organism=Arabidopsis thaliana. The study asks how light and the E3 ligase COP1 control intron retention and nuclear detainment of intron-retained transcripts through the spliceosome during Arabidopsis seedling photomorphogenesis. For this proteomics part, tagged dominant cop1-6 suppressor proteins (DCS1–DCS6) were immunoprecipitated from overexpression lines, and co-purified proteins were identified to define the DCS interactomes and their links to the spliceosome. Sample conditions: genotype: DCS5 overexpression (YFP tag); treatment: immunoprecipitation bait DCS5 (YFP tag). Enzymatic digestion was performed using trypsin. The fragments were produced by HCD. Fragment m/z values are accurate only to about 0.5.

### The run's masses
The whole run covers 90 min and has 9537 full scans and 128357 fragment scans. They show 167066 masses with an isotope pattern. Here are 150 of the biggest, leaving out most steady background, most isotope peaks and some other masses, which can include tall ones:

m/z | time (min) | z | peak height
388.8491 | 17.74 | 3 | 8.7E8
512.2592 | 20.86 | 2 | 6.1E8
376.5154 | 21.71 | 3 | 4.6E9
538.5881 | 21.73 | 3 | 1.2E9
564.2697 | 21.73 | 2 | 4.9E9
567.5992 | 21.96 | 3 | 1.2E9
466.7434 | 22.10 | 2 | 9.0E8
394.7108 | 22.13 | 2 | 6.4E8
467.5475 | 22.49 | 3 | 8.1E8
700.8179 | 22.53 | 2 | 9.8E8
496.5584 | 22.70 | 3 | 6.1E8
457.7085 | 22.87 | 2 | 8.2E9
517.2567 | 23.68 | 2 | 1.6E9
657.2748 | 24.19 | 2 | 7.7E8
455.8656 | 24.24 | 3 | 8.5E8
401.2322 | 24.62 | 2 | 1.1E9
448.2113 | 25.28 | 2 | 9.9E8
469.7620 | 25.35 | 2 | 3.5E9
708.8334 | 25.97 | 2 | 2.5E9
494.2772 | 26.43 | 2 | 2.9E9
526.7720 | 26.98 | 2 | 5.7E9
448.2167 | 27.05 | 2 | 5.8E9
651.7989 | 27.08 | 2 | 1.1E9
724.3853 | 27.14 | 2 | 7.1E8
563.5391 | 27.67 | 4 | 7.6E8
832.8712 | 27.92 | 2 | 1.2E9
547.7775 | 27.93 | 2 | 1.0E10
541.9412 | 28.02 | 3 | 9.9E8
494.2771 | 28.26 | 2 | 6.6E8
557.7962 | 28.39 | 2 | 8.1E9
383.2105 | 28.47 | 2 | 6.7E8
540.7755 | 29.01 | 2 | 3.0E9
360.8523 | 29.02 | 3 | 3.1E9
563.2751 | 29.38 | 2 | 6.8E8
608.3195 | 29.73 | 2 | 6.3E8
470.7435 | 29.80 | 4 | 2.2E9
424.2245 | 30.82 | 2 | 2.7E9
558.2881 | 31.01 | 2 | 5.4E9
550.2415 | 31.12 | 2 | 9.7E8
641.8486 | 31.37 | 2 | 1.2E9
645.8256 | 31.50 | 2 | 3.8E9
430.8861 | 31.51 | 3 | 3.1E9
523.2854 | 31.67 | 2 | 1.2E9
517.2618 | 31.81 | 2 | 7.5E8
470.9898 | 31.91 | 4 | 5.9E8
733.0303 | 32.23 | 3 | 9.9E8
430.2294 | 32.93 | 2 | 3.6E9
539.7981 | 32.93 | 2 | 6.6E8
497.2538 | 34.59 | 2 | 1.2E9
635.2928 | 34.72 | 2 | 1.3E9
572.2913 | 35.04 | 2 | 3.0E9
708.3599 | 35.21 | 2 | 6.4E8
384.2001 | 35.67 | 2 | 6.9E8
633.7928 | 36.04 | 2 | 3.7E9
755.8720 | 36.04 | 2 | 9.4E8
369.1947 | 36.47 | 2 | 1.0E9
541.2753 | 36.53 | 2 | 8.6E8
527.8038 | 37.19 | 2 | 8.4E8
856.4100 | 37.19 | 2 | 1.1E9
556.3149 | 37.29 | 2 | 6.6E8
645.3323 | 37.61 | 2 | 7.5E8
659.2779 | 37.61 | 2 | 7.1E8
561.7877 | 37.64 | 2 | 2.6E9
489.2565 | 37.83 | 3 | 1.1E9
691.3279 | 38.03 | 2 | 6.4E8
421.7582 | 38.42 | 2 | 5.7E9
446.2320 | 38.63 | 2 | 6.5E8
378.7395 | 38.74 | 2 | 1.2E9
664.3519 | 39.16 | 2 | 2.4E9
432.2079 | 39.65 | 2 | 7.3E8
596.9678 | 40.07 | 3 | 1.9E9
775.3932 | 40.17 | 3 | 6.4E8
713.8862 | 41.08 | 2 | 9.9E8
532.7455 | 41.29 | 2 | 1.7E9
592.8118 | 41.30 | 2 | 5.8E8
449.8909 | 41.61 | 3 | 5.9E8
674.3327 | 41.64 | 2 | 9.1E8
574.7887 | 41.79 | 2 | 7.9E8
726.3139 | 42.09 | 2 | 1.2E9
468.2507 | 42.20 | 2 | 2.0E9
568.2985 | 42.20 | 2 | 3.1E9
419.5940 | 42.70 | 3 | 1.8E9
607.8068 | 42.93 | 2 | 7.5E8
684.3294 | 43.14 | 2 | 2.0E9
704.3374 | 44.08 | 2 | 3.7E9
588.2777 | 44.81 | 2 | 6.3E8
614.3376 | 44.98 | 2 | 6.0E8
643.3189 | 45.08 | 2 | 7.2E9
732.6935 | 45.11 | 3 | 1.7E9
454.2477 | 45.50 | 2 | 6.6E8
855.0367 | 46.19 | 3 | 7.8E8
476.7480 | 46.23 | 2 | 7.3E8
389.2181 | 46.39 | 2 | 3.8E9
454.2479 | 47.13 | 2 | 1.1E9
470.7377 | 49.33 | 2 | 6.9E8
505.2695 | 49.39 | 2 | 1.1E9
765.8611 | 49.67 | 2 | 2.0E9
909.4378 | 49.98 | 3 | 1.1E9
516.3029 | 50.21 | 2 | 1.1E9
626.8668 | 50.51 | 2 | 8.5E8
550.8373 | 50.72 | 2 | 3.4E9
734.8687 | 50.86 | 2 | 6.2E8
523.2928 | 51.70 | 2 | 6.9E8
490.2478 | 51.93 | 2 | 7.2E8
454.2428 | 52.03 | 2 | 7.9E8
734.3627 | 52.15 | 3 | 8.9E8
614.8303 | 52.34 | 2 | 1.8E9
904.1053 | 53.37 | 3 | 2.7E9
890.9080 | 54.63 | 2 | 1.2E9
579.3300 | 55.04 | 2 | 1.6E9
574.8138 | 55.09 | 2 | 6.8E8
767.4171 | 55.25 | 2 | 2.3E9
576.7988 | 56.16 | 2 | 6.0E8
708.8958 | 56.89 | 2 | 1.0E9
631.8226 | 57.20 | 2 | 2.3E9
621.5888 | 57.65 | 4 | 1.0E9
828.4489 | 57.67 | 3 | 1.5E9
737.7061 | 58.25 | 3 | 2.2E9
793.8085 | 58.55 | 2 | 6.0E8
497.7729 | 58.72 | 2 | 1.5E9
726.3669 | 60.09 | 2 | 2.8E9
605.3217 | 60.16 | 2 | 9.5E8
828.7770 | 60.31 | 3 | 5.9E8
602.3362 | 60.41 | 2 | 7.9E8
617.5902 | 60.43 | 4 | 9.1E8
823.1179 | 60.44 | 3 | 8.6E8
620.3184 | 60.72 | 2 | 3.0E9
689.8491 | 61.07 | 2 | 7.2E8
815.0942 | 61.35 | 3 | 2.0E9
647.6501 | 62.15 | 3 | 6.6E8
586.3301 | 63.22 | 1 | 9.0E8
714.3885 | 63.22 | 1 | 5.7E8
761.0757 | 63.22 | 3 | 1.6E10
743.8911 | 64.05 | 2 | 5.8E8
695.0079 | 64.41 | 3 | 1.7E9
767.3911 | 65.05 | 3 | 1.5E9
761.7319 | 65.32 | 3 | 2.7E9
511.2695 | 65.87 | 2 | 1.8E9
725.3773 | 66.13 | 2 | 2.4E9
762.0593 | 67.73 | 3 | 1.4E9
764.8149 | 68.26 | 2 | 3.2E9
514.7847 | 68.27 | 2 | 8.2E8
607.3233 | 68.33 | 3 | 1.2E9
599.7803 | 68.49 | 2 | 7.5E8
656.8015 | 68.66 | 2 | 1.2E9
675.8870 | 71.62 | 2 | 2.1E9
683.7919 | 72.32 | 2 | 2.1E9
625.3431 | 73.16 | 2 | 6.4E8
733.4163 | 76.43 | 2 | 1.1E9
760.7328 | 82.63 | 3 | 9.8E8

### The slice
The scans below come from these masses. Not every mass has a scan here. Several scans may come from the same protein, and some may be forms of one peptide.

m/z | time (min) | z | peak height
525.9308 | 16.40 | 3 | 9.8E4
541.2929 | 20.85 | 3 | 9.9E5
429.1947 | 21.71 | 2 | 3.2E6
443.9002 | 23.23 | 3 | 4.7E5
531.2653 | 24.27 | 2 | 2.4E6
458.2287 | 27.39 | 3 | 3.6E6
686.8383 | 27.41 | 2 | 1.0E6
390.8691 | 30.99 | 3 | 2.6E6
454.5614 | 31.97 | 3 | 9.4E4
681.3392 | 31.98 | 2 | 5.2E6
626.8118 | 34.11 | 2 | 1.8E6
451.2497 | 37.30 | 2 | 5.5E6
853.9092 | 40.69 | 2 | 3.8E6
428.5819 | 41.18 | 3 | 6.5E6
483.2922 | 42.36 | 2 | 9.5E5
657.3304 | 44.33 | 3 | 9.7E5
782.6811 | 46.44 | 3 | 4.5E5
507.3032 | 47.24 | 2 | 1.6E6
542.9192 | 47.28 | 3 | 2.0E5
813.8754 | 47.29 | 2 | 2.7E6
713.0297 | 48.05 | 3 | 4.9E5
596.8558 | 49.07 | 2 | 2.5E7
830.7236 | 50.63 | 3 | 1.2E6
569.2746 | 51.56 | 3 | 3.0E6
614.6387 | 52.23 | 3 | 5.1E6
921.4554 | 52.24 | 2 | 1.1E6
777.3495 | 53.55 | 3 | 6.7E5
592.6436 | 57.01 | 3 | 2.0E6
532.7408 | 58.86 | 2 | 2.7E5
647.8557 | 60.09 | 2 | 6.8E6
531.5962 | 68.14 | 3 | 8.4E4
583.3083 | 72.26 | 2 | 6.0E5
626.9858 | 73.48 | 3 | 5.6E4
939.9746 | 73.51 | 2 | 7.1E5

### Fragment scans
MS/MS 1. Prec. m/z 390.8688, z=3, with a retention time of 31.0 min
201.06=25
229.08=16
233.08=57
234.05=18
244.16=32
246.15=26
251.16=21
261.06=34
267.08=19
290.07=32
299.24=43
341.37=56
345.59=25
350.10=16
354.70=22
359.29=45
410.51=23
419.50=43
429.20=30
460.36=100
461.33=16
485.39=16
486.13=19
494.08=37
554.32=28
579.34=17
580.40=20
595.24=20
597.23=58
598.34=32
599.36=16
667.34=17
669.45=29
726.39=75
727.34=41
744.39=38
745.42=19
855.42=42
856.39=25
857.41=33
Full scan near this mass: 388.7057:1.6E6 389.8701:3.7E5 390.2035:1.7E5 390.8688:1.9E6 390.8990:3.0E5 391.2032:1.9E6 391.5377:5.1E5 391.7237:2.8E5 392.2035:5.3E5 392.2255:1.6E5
Possible sequences:
1. AIMEEHTLAR: firm
Source protein: Cytochrome P450 98A3 (CYP98A3, O22203)
Matched peaks: y4 460.36; y6 726.39; y5 597.23; y3 359.29; y5^2 299.24; y7 855.42; y6 13C 727.34; y8^2 494.08; y2 246.15; y7 13C 856.39; y6-H2O^2 354.70; y5-H2O 579.34; y4 13C 461.33; y2-NH3 229.08

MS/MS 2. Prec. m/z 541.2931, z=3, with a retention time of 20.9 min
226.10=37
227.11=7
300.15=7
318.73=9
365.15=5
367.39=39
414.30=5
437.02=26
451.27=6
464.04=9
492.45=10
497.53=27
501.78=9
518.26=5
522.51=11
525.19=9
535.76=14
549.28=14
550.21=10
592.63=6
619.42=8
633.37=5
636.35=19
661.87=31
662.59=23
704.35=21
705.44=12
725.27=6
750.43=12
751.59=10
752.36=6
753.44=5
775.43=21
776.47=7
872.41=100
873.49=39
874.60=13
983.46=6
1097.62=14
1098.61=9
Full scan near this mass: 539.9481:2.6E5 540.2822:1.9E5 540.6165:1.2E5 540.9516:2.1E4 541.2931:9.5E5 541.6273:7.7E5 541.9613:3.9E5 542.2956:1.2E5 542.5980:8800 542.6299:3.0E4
Possible sequences:
1. GGGKPKPQPAADREIT: firm
Source protein: Methionine--tRNA ligase, cytoplasmic (At4g13780, Q9SVN5)
Matched peaks: y8 872.41; y8 13C 873.49; y12^2 661.87; y8^2 437.02; y7 775.43; y6 704.35; y10 1097.62; y10^2 549.28; y6 13C 705.44; b8 750.43; y15^3 522.51; b14^3 464.04; b15^3 501.78; y10 13C 1098.61; b6 525.19; b4 300.15; y7 13C 776.47; y9-NH3 983.46; y4 518.26; y5 633.37

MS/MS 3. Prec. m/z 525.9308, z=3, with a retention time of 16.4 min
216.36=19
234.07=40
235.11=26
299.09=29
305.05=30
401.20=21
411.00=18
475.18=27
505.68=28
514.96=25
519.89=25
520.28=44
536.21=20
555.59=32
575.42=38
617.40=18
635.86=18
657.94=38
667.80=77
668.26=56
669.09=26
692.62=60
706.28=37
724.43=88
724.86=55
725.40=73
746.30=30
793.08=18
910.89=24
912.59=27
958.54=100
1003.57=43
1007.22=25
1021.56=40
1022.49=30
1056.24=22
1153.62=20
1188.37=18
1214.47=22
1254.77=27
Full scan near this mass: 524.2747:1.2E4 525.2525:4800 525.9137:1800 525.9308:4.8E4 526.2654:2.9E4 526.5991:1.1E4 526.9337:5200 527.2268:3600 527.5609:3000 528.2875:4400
Possible sequences:
1. KLGGAKPNM(+15.99)DENASK: firm
Source protein: Inner membrane protein ALBINO3, chloroplastic (ALB3, Q8LBP4)
Matched peaks: y14^2 724.43; y13^2 667.80; p-H2O^3 520.28; y2 234.07; y9 1021.56; y10^2 575.42; b14-H2O^2 706.28; y3 305.05; y9 13C 1022.49; b3 299.09; b10-H2O^2 505.68; b10^2 514.96; y4-H2O 401.20

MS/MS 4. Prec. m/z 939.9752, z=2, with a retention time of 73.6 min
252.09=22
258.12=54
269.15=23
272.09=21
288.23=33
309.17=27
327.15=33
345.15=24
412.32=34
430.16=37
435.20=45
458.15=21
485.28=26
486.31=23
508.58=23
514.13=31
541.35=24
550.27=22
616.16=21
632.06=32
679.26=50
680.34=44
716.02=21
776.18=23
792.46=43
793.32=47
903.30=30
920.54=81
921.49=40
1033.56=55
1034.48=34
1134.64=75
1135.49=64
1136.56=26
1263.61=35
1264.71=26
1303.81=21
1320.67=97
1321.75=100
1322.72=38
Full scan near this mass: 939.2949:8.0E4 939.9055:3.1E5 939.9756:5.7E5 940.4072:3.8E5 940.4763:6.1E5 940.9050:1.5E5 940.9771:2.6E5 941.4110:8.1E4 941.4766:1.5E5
Possible sequences:
1. EASGLTGETIQIEDFIR: firm
Source protein: Signal recognition particle receptor subunit beta (C24_LOCUS21274, A0A5S9Y1P0)
Matched peaks: y11 13C 1321.75; y11 1320.67; y7 920.54; y9 1134.64; y9 13C 1135.49; y8 1033.56; y5 679.26; y3 435.20; y6 792.46; y7 13C 921.49; y10 1263.61; y8 13C 1034.48; y2 288.23; b4-H2O 327.15; y10 13C 1264.71; b4 345.15; b6-H2O 541.35; y8-H2O^2 508.58; y4 550.27; b5 458.15; b7 616.16

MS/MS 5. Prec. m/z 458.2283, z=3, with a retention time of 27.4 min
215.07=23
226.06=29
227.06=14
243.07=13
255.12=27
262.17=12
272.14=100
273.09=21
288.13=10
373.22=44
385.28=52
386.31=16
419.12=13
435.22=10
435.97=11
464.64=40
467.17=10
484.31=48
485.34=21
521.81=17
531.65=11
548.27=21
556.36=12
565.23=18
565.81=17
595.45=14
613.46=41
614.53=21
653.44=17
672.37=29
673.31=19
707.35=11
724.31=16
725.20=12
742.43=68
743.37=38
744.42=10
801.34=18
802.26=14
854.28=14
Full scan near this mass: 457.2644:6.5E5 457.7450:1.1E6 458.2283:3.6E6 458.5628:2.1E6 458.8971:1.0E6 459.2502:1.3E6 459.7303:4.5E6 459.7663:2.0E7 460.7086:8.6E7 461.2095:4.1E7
Possible sequences:
1. ENSDGKEEVLPR: firm
Source protein: Glutaredoxin-like protein (At4g08280, A0A7G2F1Y6)
Matched peaks: y2 272.14; y6 742.43; y3 385.28; y4 484.31; y5 613.46; y8^2 464.64; y6 13C 743.37; b2-H2O 226.06; y2-NH3 255.12; y5 13C 614.53; y4 13C 485.34; y10^2 565.23; y9^2 521.81; y3 13C 386.31; y7^2 435.97

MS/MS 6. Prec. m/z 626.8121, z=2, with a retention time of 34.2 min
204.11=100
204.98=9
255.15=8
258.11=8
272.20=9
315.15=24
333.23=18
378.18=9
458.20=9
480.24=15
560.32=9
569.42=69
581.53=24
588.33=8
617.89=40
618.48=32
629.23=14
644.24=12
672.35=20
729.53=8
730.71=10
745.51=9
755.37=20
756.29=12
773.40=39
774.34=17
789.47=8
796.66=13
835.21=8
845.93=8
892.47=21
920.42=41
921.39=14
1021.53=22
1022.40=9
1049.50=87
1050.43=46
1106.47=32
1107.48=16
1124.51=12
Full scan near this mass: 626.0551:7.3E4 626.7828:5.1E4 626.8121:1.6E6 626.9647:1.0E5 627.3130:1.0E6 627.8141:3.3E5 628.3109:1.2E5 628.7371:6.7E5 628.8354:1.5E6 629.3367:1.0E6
Possible sequences:
1. DRGETITFEGK: firm
Source protein: Protein COFACTOR ASSEMBLY OF COMPLEX C SUBUNIT B CCB1, chloroplastic (CCB1, Q9LSE4)
Matched peaks: y2 204.11; b9 1049.50; y10^2 569.42; b9 13C 1050.43; b8 920.42; p-H2O^2 617.89; b7 773.40; b10 1106.47; y3-H2O 315.15; a9 1021.53; a8 892.47; b6 672.35; b7-H2O 755.37; y3 333.23; b7 13C 774.34; b10 13C 1107.48; y4 480.24; b8 13C 921.39; b7-H2O 13C 756.29; y10-H2O^2 560.32; b4 458.20; b2 272.20; b2-NH3 255.15

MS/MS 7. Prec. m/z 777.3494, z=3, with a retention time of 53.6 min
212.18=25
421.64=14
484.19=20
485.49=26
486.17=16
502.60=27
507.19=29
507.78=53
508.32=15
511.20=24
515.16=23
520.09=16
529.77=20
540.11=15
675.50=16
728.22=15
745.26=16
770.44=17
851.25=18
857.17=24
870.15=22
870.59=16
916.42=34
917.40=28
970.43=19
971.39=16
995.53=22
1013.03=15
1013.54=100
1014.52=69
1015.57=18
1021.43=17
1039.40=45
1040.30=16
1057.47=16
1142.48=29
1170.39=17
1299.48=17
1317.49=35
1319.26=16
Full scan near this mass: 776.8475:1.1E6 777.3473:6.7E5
Possible sequences:
1. DGSSHQGTVTSMEPNEGTFVLH: good
Source protein: Signal recognition particle receptor subunit beta (C24_LOCUS21274, A0A5S9Y1P0)
Matched peaks: y9 1013.54; y9 13C 1014.52; b11-H2O 1039.40; b13 1317.49; y8 916.42; y9^2 507.19; y10 1142.48; y4 515.16; y9-H2O 995.53; b5 484.19; b10 970.43; b8 770.44; b13-H2O 1299.48; b10^2 486.17; b11-H2O 13C 1040.30; b11 1057.47

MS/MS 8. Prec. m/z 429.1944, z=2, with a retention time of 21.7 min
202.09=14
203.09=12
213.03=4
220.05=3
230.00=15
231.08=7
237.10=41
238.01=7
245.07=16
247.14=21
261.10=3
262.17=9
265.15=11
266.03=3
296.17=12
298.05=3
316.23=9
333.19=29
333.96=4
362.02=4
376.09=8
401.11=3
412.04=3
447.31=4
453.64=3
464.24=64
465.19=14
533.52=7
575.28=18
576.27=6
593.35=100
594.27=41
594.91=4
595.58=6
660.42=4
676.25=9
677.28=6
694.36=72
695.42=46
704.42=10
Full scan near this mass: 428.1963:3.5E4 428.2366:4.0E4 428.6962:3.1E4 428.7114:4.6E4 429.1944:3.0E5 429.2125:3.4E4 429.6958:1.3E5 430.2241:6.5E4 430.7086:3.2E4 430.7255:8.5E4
Possible sequences:
1. YTEMASR: firm
Source protein: Urease accessory protein G (AT9943_LOCUS8474, A0A7G2EHD2) (or a close relative)
Matched peaks: y5 593.35; y6 694.36; y4 464.24; a2 237.10; y5 13C 594.27; y3 333.19; b2-H2O 247.14; y5-H2O 575.28; y2-NH3 245.07; y4 13C 465.19; b2 265.15; y2 262.17; y3-NH3 316.23; y6-H2O 676.25; b3-H2O 376.09; y4-NH3 447.31

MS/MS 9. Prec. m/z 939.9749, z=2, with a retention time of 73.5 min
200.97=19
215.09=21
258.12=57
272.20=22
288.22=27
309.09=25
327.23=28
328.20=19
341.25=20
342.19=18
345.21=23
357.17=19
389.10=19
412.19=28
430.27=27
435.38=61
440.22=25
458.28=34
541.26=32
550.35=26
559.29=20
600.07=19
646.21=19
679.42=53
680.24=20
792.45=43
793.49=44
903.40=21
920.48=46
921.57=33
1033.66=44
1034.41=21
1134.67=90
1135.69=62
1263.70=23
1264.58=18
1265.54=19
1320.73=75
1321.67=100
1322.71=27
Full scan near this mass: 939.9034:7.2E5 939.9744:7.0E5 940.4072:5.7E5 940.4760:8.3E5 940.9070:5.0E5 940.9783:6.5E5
The same precursor as scan 4 and at about the same time. Recurring here: scan 4's y4, y5, y6, y7, y8, y9, y10 and y11.
Possible sequences:
1. EASGLTGETIQIEDFIR: firm
Source protein: Signal recognition particle receptor subunit beta (C24_LOCUS21274, A0A5S9Y1P0)
Matched peaks: y9 1134.67; y11 1320.73; y9 13C 1135.69; y3 435.38; y5 679.42; y7 920.48; y8 1033.66; y6 792.45; b5 458.28; y7 13C 921.57; b6-H2O 541.26; b4-H2O 327.23; a5 430.27; b3 or y2 288.22; y4 550.35; b5-H2O 440.22; b4 345.21; y10 1263.70; y5 13C 680.24; b6 559.29; y10 13C 1264.58

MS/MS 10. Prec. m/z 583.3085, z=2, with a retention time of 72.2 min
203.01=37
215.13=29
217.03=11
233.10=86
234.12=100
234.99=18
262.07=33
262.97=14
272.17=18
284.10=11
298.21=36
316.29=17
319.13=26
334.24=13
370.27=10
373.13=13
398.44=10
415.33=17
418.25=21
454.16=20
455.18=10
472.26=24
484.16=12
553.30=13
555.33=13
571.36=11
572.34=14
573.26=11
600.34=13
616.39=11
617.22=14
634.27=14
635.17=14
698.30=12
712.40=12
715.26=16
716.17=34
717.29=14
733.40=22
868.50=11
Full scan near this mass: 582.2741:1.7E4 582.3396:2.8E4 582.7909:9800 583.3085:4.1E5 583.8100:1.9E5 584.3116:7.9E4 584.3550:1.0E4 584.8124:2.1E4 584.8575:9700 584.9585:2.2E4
Possible sequences:
1. NFGVDTVVTTL: firm
Source protein: Jacalin-related lectin 34 (JAL34, O04310)
Matched peaks: a2 234.12; y2 233.10; b2 262.07; y2-H2O 215.13; b3 319.13; b7 733.40; b4 418.25; b7-H2O 715.26; b6-NH3 617.22; b6 634.27; y3 334.24

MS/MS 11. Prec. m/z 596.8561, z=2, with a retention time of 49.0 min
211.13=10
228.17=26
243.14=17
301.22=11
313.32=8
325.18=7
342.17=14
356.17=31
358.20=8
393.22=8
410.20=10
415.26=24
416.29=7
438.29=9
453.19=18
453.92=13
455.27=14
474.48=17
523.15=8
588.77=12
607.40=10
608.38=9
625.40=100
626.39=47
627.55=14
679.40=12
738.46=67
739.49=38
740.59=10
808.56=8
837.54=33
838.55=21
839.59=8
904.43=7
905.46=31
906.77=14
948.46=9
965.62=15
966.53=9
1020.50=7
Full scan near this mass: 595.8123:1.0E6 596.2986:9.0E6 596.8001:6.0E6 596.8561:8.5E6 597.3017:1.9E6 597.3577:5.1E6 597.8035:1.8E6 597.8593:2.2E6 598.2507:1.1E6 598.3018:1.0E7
Possible sequences:
1. INQVLPIGGPGK: firm
Source protein: Divinyl chlorophyllide a 8-vinyl-reductase, chloroplastic (DVR, Q1H537)
Matched peaks: y7 625.40; y8 738.46; y7 13C 626.39; y8 13C 739.49; y9 837.54; b3 356.17; b2 228.17; y5 415.26; y9 13C 838.55; y10 965.62; b4 455.27; y3 301.22; y7-H2O 607.40; b2-NH3 211.13; y10 13C 966.53; b4-NH3 438.29; y4 358.20; y7^2 313.32; y5 13C 416.29

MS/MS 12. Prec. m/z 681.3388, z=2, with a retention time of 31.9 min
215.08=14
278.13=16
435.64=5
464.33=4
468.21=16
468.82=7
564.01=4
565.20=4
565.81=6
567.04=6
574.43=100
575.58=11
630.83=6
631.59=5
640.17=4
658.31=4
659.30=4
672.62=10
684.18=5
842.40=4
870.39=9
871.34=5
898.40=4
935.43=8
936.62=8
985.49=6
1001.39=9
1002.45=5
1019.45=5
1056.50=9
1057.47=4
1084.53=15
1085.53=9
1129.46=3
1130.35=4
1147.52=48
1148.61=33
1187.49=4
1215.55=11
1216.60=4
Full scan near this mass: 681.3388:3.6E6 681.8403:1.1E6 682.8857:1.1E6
Possible sequences:
1. TLPDGREESVMK: firm
Source protein: V-type proton ATPase catalytic subunit A (VHA-A, O23654)
Matched peaks: y10^2 574.43; y10 1147.52; y10 13C 1148.61; y8^2 468.21; y2 278.13; b10 1084.53; b2 215.08; b11 1215.55; p-H2O^2 672.62; a8 870.39; a10 1056.50; b10 13C 1085.53; y8 935.43; y11^2 630.83; b9 985.49; b11 13C 1216.60; b8 898.40; y4 464.33; y10-H2O^2 565.20; a11 1187.49; y10-H2O 1129.46

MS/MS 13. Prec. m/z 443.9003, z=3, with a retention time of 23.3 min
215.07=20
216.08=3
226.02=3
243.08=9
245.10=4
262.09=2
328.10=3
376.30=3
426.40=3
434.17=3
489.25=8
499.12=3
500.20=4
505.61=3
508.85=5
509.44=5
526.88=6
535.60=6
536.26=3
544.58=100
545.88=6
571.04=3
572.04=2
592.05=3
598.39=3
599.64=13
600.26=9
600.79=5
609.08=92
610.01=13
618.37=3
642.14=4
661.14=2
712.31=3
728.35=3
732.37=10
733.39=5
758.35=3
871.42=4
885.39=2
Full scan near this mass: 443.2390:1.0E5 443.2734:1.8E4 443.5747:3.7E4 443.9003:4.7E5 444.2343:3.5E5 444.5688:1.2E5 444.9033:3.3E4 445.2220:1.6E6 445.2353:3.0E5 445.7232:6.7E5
Possible sequences:
1. LEAQRNELNSR: firm
Source protein: hypothetical protein (AT9943_LOCUS19623, A0A7G2FBV7) (or a close relative)
Matched peaks: y9^2 544.58; y10^2 609.08; a2 215.07; y6 732.37; b2 243.08; y4 489.25; y8^2 508.85; y6 13C 733.39; y3 376.30; b6 712.31; y5 618.37; b5 598.39; y2 262.09

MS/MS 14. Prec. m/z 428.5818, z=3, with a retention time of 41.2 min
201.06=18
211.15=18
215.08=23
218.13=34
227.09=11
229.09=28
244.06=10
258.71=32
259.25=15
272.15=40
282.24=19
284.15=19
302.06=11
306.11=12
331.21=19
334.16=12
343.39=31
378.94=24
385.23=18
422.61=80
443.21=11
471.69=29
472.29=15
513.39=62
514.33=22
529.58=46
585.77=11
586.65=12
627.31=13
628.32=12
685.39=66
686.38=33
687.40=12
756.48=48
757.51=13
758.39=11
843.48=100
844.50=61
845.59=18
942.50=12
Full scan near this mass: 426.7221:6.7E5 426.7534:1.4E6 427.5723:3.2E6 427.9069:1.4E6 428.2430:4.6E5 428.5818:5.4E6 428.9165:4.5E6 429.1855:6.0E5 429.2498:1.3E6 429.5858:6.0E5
Possible sequences:
1. IIDVSAGDKIPR: firm
Source protein: Urease accessory protein G (AT9943_LOCUS8474, A0A7G2EHD2)
Matched peaks: y8 843.48; y6 685.39; y4 513.39; y8 13C 844.50; y7 756.48; y10^2 529.58; y2 272.15; y6 13C 686.38; y6^2 343.39; y9^2 471.69; y7^2 378.94; y4 13C 514.33; y3 385.23; y7 13C 757.51; y9 942.50; y6-H2O^2 334.16; y11^2 585.77; b2 227.09

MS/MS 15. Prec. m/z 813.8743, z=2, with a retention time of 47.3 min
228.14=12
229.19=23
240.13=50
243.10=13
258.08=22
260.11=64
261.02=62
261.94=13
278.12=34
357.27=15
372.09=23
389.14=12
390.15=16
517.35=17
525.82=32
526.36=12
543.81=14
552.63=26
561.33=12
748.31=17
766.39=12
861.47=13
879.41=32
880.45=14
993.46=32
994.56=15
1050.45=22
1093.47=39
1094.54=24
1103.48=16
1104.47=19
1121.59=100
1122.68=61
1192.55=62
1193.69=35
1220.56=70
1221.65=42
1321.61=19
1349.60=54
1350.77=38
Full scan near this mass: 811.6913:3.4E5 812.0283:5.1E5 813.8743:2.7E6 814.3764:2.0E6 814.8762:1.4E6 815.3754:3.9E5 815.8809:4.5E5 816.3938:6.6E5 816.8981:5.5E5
Possible sequences:
1. EYRDTTLNGAVEQM: firm
Source protein: Urease accessory protein G (AT9943_LOCUS8474, A0A7G2EHD2) (or a close relative)
Matched peaks: b10 1121.59; b11 1220.56; y2-H2O 260.11; b10 13C 1122.68; b12 1349.60; b11 13C 1221.65; b12 13C 1350.77; y2 278.12; b9^2 525.82; b8 993.46; b7 879.41; b9 1050.45; b10-NH3 1104.47; a12 1321.61; y7 or b6-H2O 748.31; y3-NH3 390.15; b10-H2O 1103.48; b8 13C 994.56; b7 13C 880.45; y8 861.47; b6 766.39; y3-H2O 389.14; b10^2 561.33

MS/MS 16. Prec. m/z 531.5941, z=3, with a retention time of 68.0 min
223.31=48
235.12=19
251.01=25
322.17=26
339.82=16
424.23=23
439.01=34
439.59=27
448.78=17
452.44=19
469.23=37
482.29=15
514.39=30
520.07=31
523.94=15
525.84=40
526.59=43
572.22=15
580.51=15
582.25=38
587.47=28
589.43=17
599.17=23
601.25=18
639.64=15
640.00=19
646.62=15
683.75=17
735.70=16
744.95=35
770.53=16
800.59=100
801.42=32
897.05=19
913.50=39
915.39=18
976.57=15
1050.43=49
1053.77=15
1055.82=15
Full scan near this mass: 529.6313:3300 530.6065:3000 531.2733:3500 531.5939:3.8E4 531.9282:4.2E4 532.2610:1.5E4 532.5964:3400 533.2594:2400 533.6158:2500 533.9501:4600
Possible sequences:
1. NDSLLHISDEFFR: firm
Source protein: Disease resistance protein SUMM2 (SUMM2, P60838)
Matched peaks: y8 1050.43; y7 913.50; y9^2 582.25; y3 469.23; y2 322.17; y3^2 235.12

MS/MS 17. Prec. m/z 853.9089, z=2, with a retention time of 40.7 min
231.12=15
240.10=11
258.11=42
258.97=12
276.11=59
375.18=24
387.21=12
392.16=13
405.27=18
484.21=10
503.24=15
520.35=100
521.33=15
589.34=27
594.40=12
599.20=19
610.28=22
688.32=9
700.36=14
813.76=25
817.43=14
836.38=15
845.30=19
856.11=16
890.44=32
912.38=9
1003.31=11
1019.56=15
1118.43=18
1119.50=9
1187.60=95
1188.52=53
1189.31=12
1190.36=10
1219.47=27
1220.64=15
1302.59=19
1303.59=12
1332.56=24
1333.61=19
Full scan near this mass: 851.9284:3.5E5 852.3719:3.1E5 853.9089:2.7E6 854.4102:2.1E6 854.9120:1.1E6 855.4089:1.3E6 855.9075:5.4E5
Possible sequences:
1. KFEDPAEGEDTLVEK: firm
Source protein: V-type proton ATPase catalytic subunit A (VHA-A, O23654)
Matched peaks: b4 520.35; y11 1187.60; y2 or b2 276.11; y11 13C 1188.52; b2-H2O 258.11; y8 890.44; y5 589.34; b11 1219.47; b12 1332.56; y3 375.18; b11^2 610.28; b5-H2O 599.20; y12 1302.59; b12 13C 1333.61; b3 405.27; b10 1118.43; b4-NH3 503.24; b4 13C 521.33; y9 1019.56; b11 13C 1220.64; b7 817.43; b3-H2O 387.21; y12 13C 1303.59; y11^2 594.40; b9 1003.31; b10 13C 1119.50; b6 688.32

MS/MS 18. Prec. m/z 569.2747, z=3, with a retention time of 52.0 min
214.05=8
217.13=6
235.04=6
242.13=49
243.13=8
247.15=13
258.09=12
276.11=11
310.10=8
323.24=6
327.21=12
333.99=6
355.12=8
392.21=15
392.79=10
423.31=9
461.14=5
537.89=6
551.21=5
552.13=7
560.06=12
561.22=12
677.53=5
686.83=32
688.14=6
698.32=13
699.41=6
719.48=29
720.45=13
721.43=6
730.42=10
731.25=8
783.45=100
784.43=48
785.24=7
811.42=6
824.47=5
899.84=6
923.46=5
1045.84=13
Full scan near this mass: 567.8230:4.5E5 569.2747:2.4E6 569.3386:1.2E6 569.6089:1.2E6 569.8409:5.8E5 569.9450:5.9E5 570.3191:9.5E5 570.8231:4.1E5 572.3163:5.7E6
Possible sequences:
1. VM(+15.99)SPTESFIHGLDEK: firm
Source protein: ATP-citrate synthase alpha chain protein 1 (ACLA-1, Q9SGY2)
Matched peaks: y12^2 686.83; y10^3 392.21; y6 698.32; b2 247.15; y5 561.22; y2-H2O 258.09; y2 276.11; y13^2 730.42; y7 811.42; y6 13C 699.41; b3 333.99

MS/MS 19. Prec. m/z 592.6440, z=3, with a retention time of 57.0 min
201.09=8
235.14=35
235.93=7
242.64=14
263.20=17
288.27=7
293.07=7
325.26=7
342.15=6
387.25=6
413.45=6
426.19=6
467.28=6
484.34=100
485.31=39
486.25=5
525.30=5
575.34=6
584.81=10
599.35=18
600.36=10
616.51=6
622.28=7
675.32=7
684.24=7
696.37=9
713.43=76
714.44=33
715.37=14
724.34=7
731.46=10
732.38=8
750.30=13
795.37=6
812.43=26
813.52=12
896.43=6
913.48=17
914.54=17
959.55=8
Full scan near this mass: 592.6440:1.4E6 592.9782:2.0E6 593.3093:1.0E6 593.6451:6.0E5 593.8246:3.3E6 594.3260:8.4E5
Possible sequences:
1. VYEETAGLTVNDPVLR: firm
Source protein: V-type proton ATPase catalytic subunit A (VHA-A, O23654)
Matched peaks: y4 484.34; y6 713.43; y4 13C 485.31; a2 235.14; y6 13C 714.44; y7 812.43; y5 599.35; y8 913.48; b2 263.20; y4^2 242.64; b7 750.30; y7 13C 813.52; y6-NH3 696.37; y2 288.27; b6-H2O 675.32; b5 622.28; y7-NH3 795.37; y4-NH3 467.28; y3 387.25

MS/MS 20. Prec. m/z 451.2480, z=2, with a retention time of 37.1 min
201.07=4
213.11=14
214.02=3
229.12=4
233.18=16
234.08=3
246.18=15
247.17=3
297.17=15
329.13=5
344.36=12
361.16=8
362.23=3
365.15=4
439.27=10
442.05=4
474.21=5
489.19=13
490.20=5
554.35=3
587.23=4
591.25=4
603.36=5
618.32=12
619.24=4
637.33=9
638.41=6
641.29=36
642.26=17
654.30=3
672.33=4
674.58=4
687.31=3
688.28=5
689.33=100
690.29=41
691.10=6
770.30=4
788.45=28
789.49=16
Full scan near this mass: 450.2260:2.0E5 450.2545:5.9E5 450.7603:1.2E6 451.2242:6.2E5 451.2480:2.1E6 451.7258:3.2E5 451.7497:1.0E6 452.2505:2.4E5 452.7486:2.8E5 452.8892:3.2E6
Possible sequences:
1. LVAEQWR: firm
Source protein: hypothetical protein (AT9943_LOCUS8909, A0A7G2EFF7)
Matched peaks: y5 689.33; y5 13C 690.29; y6 788.45; y6 13C 789.49; b2 213.11; y3 489.19; y4 618.32; y2 361.16; y3 13C 490.20; y4 13C 619.24; y6-H2O 770.30; y5-NH3 672.33

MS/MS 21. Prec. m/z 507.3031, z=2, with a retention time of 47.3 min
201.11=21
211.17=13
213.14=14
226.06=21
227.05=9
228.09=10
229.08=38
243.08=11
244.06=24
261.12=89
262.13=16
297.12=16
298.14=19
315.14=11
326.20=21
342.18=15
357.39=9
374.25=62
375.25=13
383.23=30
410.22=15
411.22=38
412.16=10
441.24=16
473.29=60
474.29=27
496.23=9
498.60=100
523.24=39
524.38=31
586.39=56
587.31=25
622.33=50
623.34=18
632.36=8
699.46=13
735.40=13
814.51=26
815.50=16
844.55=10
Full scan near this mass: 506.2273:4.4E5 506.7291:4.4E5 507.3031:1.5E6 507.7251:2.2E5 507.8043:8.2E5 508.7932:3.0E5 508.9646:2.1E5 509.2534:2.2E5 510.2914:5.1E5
Possible sequences:
1. QADLLVINK: firm
Source protein: Urease accessory protein G (AT9943_LOCUS8474, A0A7G2EHD2)
Matched peaks: p-H2O^2 498.60; y2 261.12; y3 374.25; y4 473.29; y5 586.39; b6-H2O 622.33; b5-H2O 523.24; b4-NH3 411.22; y7 814.51; y5 13C 587.31; b3-NH3 298.14; b3-H2O 297.12; y7 13C 815.50; b4-H2O 410.22; y6 699.46; b7-H2O 735.40; y3 13C 375.25; b3 315.14; y2-H2O 243.08; b4-NH3 13C 412.16

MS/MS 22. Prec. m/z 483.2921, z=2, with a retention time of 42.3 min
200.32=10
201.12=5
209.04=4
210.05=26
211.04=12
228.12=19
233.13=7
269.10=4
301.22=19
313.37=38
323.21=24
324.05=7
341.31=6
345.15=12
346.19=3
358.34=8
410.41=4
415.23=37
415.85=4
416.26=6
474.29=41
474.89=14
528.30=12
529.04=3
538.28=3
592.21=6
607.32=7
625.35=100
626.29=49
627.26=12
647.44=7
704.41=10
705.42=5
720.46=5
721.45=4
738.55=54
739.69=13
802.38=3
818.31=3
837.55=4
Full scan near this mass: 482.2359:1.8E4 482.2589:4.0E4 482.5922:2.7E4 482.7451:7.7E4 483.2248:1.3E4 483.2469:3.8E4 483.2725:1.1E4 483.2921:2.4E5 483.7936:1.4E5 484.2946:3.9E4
Compared with scan 11, the neutral mass is about 227.13 Da lighter. Shared peaks include that scan's y3, y4, y5, y7, y8 and y9. Moved by the same mass: scan 11's b4 to 228.12 (b2 here).
Possible sequences:
1. QVLPIGGPGK: firm
Source protein: Divinyl chlorophyllide a 8-vinyl-reductase, chloroplastic (DVR, Q1H537)
Matched peaks: y7 625.35; y8 738.55; y7 13C 626.29; p-H2O^2 474.29; y7^2 or a3 313.37; y5 415.23; b2-H2O 210.05; b3-H2O 323.21; b2 228.12; y3 301.22; y8 13C 739.69; y6 528.30; y4 358.34; b7-H2O 647.44; b3 341.31; y8-H2O 720.46; y9 837.55; b9-NH3 802.38

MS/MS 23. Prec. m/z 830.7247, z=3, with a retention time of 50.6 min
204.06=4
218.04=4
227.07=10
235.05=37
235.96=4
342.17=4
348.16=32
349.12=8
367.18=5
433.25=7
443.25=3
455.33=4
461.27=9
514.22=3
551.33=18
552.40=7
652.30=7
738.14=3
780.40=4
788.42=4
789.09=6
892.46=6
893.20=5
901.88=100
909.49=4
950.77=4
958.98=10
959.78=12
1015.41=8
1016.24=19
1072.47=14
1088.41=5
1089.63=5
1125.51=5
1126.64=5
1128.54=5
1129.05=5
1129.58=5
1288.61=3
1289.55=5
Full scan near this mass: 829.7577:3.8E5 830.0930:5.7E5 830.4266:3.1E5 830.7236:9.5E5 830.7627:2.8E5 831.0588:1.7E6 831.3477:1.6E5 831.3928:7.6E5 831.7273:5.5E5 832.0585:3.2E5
Possible sequences:
1. SM(+15.99)LILDPETGEYSEEKTPSYGK: firm
Source protein: Divinyl chlorophyllide a 8-vinyl-reductase, chloroplastic (DVR, Q1H537)
Matched peaks: y16^2 901.88; b2 235.05; b3 348.16; y5 551.33; y19^2 1072.47; y17^2 958.98; b4 461.27; y18^2 1015.41; y6 652.30; a4 433.25; y5 13C 552.40; y20^2 1128.54; y3 367.18; y10 1125.51; y8^2 455.33; y8 909.49; y14^2 788.42; y7 780.40; y2 204.06; b4-H2O 443.25; y11 1288.61

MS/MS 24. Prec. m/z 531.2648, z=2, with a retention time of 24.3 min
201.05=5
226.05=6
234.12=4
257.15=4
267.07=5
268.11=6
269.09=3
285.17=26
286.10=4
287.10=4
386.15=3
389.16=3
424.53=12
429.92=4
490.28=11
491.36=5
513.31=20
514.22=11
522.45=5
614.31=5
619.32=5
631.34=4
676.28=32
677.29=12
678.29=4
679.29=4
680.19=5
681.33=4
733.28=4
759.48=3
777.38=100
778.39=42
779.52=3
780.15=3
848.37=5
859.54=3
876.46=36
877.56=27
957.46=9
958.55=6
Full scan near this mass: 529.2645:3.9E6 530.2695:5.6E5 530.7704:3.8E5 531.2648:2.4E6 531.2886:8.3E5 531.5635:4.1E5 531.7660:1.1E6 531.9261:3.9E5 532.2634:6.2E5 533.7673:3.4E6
Possible sequences:
1. NAVTGESVER: firm
Source protein: 2-isopropylmalate synthase 2, chloroplastic (IPMS2, Q9C550)
Matched peaks: y7 777.38; y7 13C 778.39; y8 876.46; y6 676.28; b3 285.17; y6 13C 677.29; y4 490.28; b3-NH3 268.11; y5 619.32; p-H2O^2 522.45; b3-H2O 267.07; y2-NH3 287.10; a3 257.15; a7 631.34; y7^2 389.16; y7-H2O 759.48

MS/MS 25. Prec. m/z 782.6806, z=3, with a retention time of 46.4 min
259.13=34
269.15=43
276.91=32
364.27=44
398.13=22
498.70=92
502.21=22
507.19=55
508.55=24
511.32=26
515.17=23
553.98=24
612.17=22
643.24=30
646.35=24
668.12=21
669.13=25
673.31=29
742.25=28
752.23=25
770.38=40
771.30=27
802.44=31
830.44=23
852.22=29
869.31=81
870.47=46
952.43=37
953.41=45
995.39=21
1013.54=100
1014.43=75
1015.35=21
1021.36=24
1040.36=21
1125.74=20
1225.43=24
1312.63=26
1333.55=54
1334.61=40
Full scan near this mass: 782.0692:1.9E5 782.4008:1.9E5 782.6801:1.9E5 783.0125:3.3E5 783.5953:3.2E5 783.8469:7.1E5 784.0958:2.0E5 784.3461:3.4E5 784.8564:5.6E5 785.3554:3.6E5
Relative to scan 7, this peptide measures about 15.99 Da heavier. The peaks in common include that scan's b8, y4, y9 and y9^2. Moved by the same mass: that scan's b13 to 1333.55.
Possible sequences:
1. DGSSHQGTVTSM(+15.99)EPNEGTFVLH: good
Source protein: Signal recognition particle receptor subunit beta (C24_LOCUS21274, A0A5S9Y1P0)
Matched peaks: y9 1013.54; b9 869.31; y9 13C 1014.43; y9^2 507.19; b13 1333.55; b9 13C 870.47; b10-NH3 953.41; y2 269.15; b13 13C 1334.61; b8 770.38; b10-H2O 952.43; y7 802.44; y6 673.31; a8 742.25; b8-H2O 752.23; b7 669.13; y4 515.17; y15-H2O^2 830.44; b6 612.17

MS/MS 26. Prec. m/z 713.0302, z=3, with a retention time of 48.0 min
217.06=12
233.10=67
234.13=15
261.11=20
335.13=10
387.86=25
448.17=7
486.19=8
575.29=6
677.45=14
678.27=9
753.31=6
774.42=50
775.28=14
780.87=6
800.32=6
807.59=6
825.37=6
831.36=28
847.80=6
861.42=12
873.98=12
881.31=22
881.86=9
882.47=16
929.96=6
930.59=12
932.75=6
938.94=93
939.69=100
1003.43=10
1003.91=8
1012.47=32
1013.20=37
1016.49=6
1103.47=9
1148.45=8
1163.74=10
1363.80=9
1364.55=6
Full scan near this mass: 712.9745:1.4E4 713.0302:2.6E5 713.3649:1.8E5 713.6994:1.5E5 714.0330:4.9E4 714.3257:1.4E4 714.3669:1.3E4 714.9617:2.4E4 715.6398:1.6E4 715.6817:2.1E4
Possible sequences:
1. IFDTTLRDGEQSPGATLTSK: firm
Source protein: 2-isopropylmalate synthase 2, chloroplastic (IPMS2, Q9C550)
Matched peaks: y18^2 938.94; a2 233.10; y8 774.42; y19^2 1012.47; y16^2 831.36; y8^2 387.86; y17^2 881.31; b2 261.11; y2 234.13; y8 13C 775.28; y7 677.45; y9 861.42; y2-NH3 217.06; y19-H2O^2 1003.43; y3 335.13; b10 1148.45; y10-H2O^2 486.19; y4 448.17; y18-H2O^2 929.96; y15^2 780.87

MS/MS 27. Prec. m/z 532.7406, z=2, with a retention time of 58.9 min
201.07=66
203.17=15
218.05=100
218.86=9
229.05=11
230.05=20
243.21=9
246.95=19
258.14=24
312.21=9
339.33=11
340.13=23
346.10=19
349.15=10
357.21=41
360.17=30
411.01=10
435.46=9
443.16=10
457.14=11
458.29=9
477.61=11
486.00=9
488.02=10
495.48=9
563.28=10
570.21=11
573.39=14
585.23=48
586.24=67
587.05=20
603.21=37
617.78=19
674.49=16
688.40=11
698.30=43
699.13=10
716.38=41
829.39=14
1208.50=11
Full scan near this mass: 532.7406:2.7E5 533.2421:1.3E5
Possible sequences:
1. QEVMDLMAQ: firm
Source protein: hypothetical protein (AT9943_LOCUS8909, A0A7G2EFF7)
Matched peaks: y2 218.05; b5-NH3 586.24; y2-NH3 201.07; b5-H2O 585.23; b6-H2O 698.30; b3 357.21; b6 716.38; b5 603.21; b2 258.14; b3-NH3 340.13; b5-NH3 13C 587.05; a2 230.05; b7-H2O 829.39; b3-H2O 339.33; a6 688.40; b6-H2O 13C 699.13; y3 349.15

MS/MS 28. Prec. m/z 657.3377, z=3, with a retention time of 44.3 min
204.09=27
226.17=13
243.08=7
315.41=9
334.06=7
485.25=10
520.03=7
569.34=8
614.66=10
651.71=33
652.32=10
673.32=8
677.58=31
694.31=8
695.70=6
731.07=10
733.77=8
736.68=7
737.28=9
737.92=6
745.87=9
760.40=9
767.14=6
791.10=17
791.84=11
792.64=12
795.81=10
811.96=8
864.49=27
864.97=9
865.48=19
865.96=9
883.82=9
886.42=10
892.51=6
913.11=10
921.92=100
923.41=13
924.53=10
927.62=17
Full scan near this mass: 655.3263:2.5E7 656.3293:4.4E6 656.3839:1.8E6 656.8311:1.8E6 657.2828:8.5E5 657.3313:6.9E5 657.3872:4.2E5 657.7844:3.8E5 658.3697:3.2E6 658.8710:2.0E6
Possible sequences:
1. KNFNITDRGETITFEGK: firm
Source protein: Protein COFACTOR ASSEMBLY OF COMPLEX C SUBUNIT B CCB1, chloroplastic (CCB1, Q9LSE4)
Matched peaks: y16^2 921.92; p-H2O^3 651.71; y12^2 677.58; y15^2 864.49; y2 204.09; y14^2 791.10; b2-NH3 226.17; b13^2 745.87; b15^2 883.82; y10^2 569.34; y13^2 733.77; y6 694.31; b2 243.08; b12^2 695.70

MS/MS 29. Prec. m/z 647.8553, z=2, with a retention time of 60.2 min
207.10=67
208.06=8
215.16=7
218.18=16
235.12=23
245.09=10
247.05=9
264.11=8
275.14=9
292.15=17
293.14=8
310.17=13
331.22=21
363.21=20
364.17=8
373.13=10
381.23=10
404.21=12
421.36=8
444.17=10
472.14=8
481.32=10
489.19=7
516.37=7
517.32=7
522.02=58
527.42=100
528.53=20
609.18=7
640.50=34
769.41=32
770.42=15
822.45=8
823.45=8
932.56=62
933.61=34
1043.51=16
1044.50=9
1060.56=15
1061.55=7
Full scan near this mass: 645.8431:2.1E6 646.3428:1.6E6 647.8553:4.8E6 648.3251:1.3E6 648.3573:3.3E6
Possible sequences:
1. AYQYEIPVLAK: firm
Source protein: Glutaredoxin-like protein (At4g08280, A0A7G2F1Y6)
Matched peaks: y5 527.42; a2 207.10; y8 932.56; y9-H2O^2 522.02; y8 13C 933.61; y6 640.50; y7 769.41; b2 235.12; y3 331.22; b3 363.21; y5 13C 528.53; y2 218.18; y9-NH3 1043.51; y9 or b9-NH3 1060.56; y7 13C 770.42; y9-NH3 13C 1044.50; y5^2 264.11

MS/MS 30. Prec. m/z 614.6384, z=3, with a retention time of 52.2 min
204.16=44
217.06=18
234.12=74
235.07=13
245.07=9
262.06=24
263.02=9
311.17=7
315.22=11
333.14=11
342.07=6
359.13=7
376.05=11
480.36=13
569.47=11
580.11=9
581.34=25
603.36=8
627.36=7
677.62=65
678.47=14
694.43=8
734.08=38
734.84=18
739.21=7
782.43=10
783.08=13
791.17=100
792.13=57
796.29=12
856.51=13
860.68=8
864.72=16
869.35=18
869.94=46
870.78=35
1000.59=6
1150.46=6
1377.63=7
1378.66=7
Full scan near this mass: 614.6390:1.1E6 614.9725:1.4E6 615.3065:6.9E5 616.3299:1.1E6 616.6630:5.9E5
Relative to scan 28, the neutral mass is about 128.10 Da lighter. Recurring here: scan 28's y2, y6, y10^2, y12^2, y13^2, y14^2 and y15^2.
Possible sequences:
1. NFNITDRGETITFEGK: firm
Source protein: Protein COFACTOR ASSEMBLY OF COMPLEX C SUBUNIT B CCB1, chloroplastic (CCB1, Q9LSE4)
Matched peaks: y14^2 791.17; a2 234.12; y12^2 677.62; y2 204.16; y13^2 734.08; y5 581.34; b2 262.06; y15^2 864.72; y4 480.36; y3-H2O 315.22; y10^2 569.47; b3 376.05; y3 333.14; b2-NH3 or b4^2 245.07; y6 694.43; b3-NH3 359.13

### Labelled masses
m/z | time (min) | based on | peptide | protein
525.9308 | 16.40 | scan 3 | KLGGAKPNM(+15.99)DENASK | ALB3
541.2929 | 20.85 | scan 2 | GGGKPKPQPAADREIT | At4g13780
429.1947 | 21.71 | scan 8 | YTEMASR | Urease accessory protein G (A0A7G2EHD2) (or a close relative)
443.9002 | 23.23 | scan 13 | LEAQRNELNSR | hypothetical protein (A0A7G2FBV7) (or a close relative)
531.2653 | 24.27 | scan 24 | NAVTGESVER | IPMS2
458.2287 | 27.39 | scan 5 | ENSDGKEEVLPR | Glutaredoxin-like protein (A0A7G2F1Y6)
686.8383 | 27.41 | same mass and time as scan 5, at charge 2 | ENSDGKEEVLPR | Glutaredoxin-like protein (A0A7G2F1Y6)
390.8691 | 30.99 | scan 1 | AIMEEHTLAR | CYP98A3
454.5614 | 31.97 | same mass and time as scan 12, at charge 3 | TLPDGREESVMK | VHA-A
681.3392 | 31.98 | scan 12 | TLPDGREESVMK | VHA-A
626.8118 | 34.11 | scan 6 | DRGETITFEGK | CCB1
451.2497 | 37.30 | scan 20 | LVAEQWR | hypothetical protein (A0A7G2EFF7)
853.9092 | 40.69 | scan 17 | KFEDPAEGEDTLVEK | VHA-A
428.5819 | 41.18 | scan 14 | IIDVSAGDKIPR | Urease accessory protein G (A0A7G2EHD2)
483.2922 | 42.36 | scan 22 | QVLPIGGPGK | DVR
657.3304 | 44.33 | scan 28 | KNFNITDRGETITFEGK | CCB1
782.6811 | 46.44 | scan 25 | DGSSHQGTVTSM(+15.99)EPNEGTFVLH | Signal recognition particle receptor subunit beta (A0A5S9Y1P0)
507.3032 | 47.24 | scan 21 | QADLLVINK | Urease accessory protein G (A0A7G2EHD2)
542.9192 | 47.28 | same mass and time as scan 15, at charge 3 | EYRDTTLNGAVEQM | Urease accessory protein G (A0A7G2EHD2) (or a close relative)
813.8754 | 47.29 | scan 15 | EYRDTTLNGAVEQM | Urease accessory protein G (A0A7G2EHD2) (or a close relative)
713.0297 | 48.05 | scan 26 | IFDTTLRDGEQSPGATLTSK | IPMS2
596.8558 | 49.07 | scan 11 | INQVLPIGGPGK | DVR
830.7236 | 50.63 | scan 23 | SM(+15.99)LILDPETGEYSEEKTPSYGK | DVR
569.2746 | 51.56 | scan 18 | VM(+15.99)SPTESFIHGLDEK | ACLA-1
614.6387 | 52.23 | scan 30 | NFNITDRGETITFEGK | CCB1
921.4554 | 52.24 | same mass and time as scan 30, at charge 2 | NFNITDRGETITFEGK | CCB1
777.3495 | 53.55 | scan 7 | DGSSHQGTVTSMEPNEGTFVLH | Signal recognition particle receptor subunit beta (A0A5S9Y1P0)
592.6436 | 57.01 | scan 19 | VYEETAGLTVNDPVLR | VHA-A
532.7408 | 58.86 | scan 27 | QEVMDLMAQ | hypothetical protein (A0A7G2EFF7)
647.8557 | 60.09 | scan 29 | AYQYEIPVLAK | Glutaredoxin-like protein (A0A7G2F1Y6)
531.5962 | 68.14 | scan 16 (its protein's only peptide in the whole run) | NDSLLHISDEFFR | SUMM2 (rests on one peptide)
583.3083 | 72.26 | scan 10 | NFGVDTVVTTL | JAL34
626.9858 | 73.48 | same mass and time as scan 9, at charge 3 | EASGLTGETIQIEDFIR | Signal recognition particle receptor subunit beta (A0A5S9Y1P0)
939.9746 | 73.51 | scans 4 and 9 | EASGLTGETIQIEDFIR | Signal recognition particle receptor subunit beta (A0A5S9Y1P0)

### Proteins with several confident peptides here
- Scans 4, 7, 9 and 25: 2 peptides of Signal recognition particle receptor subunit beta (C24_LOCUS21274, A0A5S9Y1P0). These scans cover residues 104-125 and 265-281 of its 286 residues.
- Scans 5 and 29: 2 peptides of Glutaredoxin-like protein (At4g08280, A0A7G2F1Y6). These scans cover residues 93-115 of its 134 residues.
- Scans 6, 28 and 30: 3 peptides of Protein COFACTOR ASSEMBLY OF COMPLEX C SUBUNIT B CCB1, chloroplastic (CCB1, Q9LSE4). These scans cover residues 141-157 of its 267 residues.
- Scans 8, 14, 15 and 21: 4 peptides of Urease accessory protein G (AT9943_LOCUS8474, A0A7G2EHD2). These scans cover residues 95-115, 350-361 and 369-377 of its 435 residues. 2 of the peptides could also come from a close relative.
- Scans 11, 22 and 23: 3 peptides of Divinyl chlorophyllide a 8-vinyl-reductase, chloroplastic (DVR, Q1H537). These scans cover residues 297-308 and 371-392 of its 417 residues.
- Scans 12, 17 and 19: 3 peptides of V-type proton ATPase catalytic subunit A (VHA-A, O23654). These scans cover residues 69-84, 299-310 and 589-603 of its 623 residues.
- Scans 20 and 27: 2 peptides of hypothetical protein (AT9943_LOCUS8909, A0A7G2EFF7). These scans cover residues 102-108 and 295-303 of its 351 residues.
- Scans 24 and 26: 2 peptides of 2-isopropylmalate synthase 2, chloroplastic (IPMS2, Q9C550). These scans cover residues 89-108 and 574-583 of its 631 residues.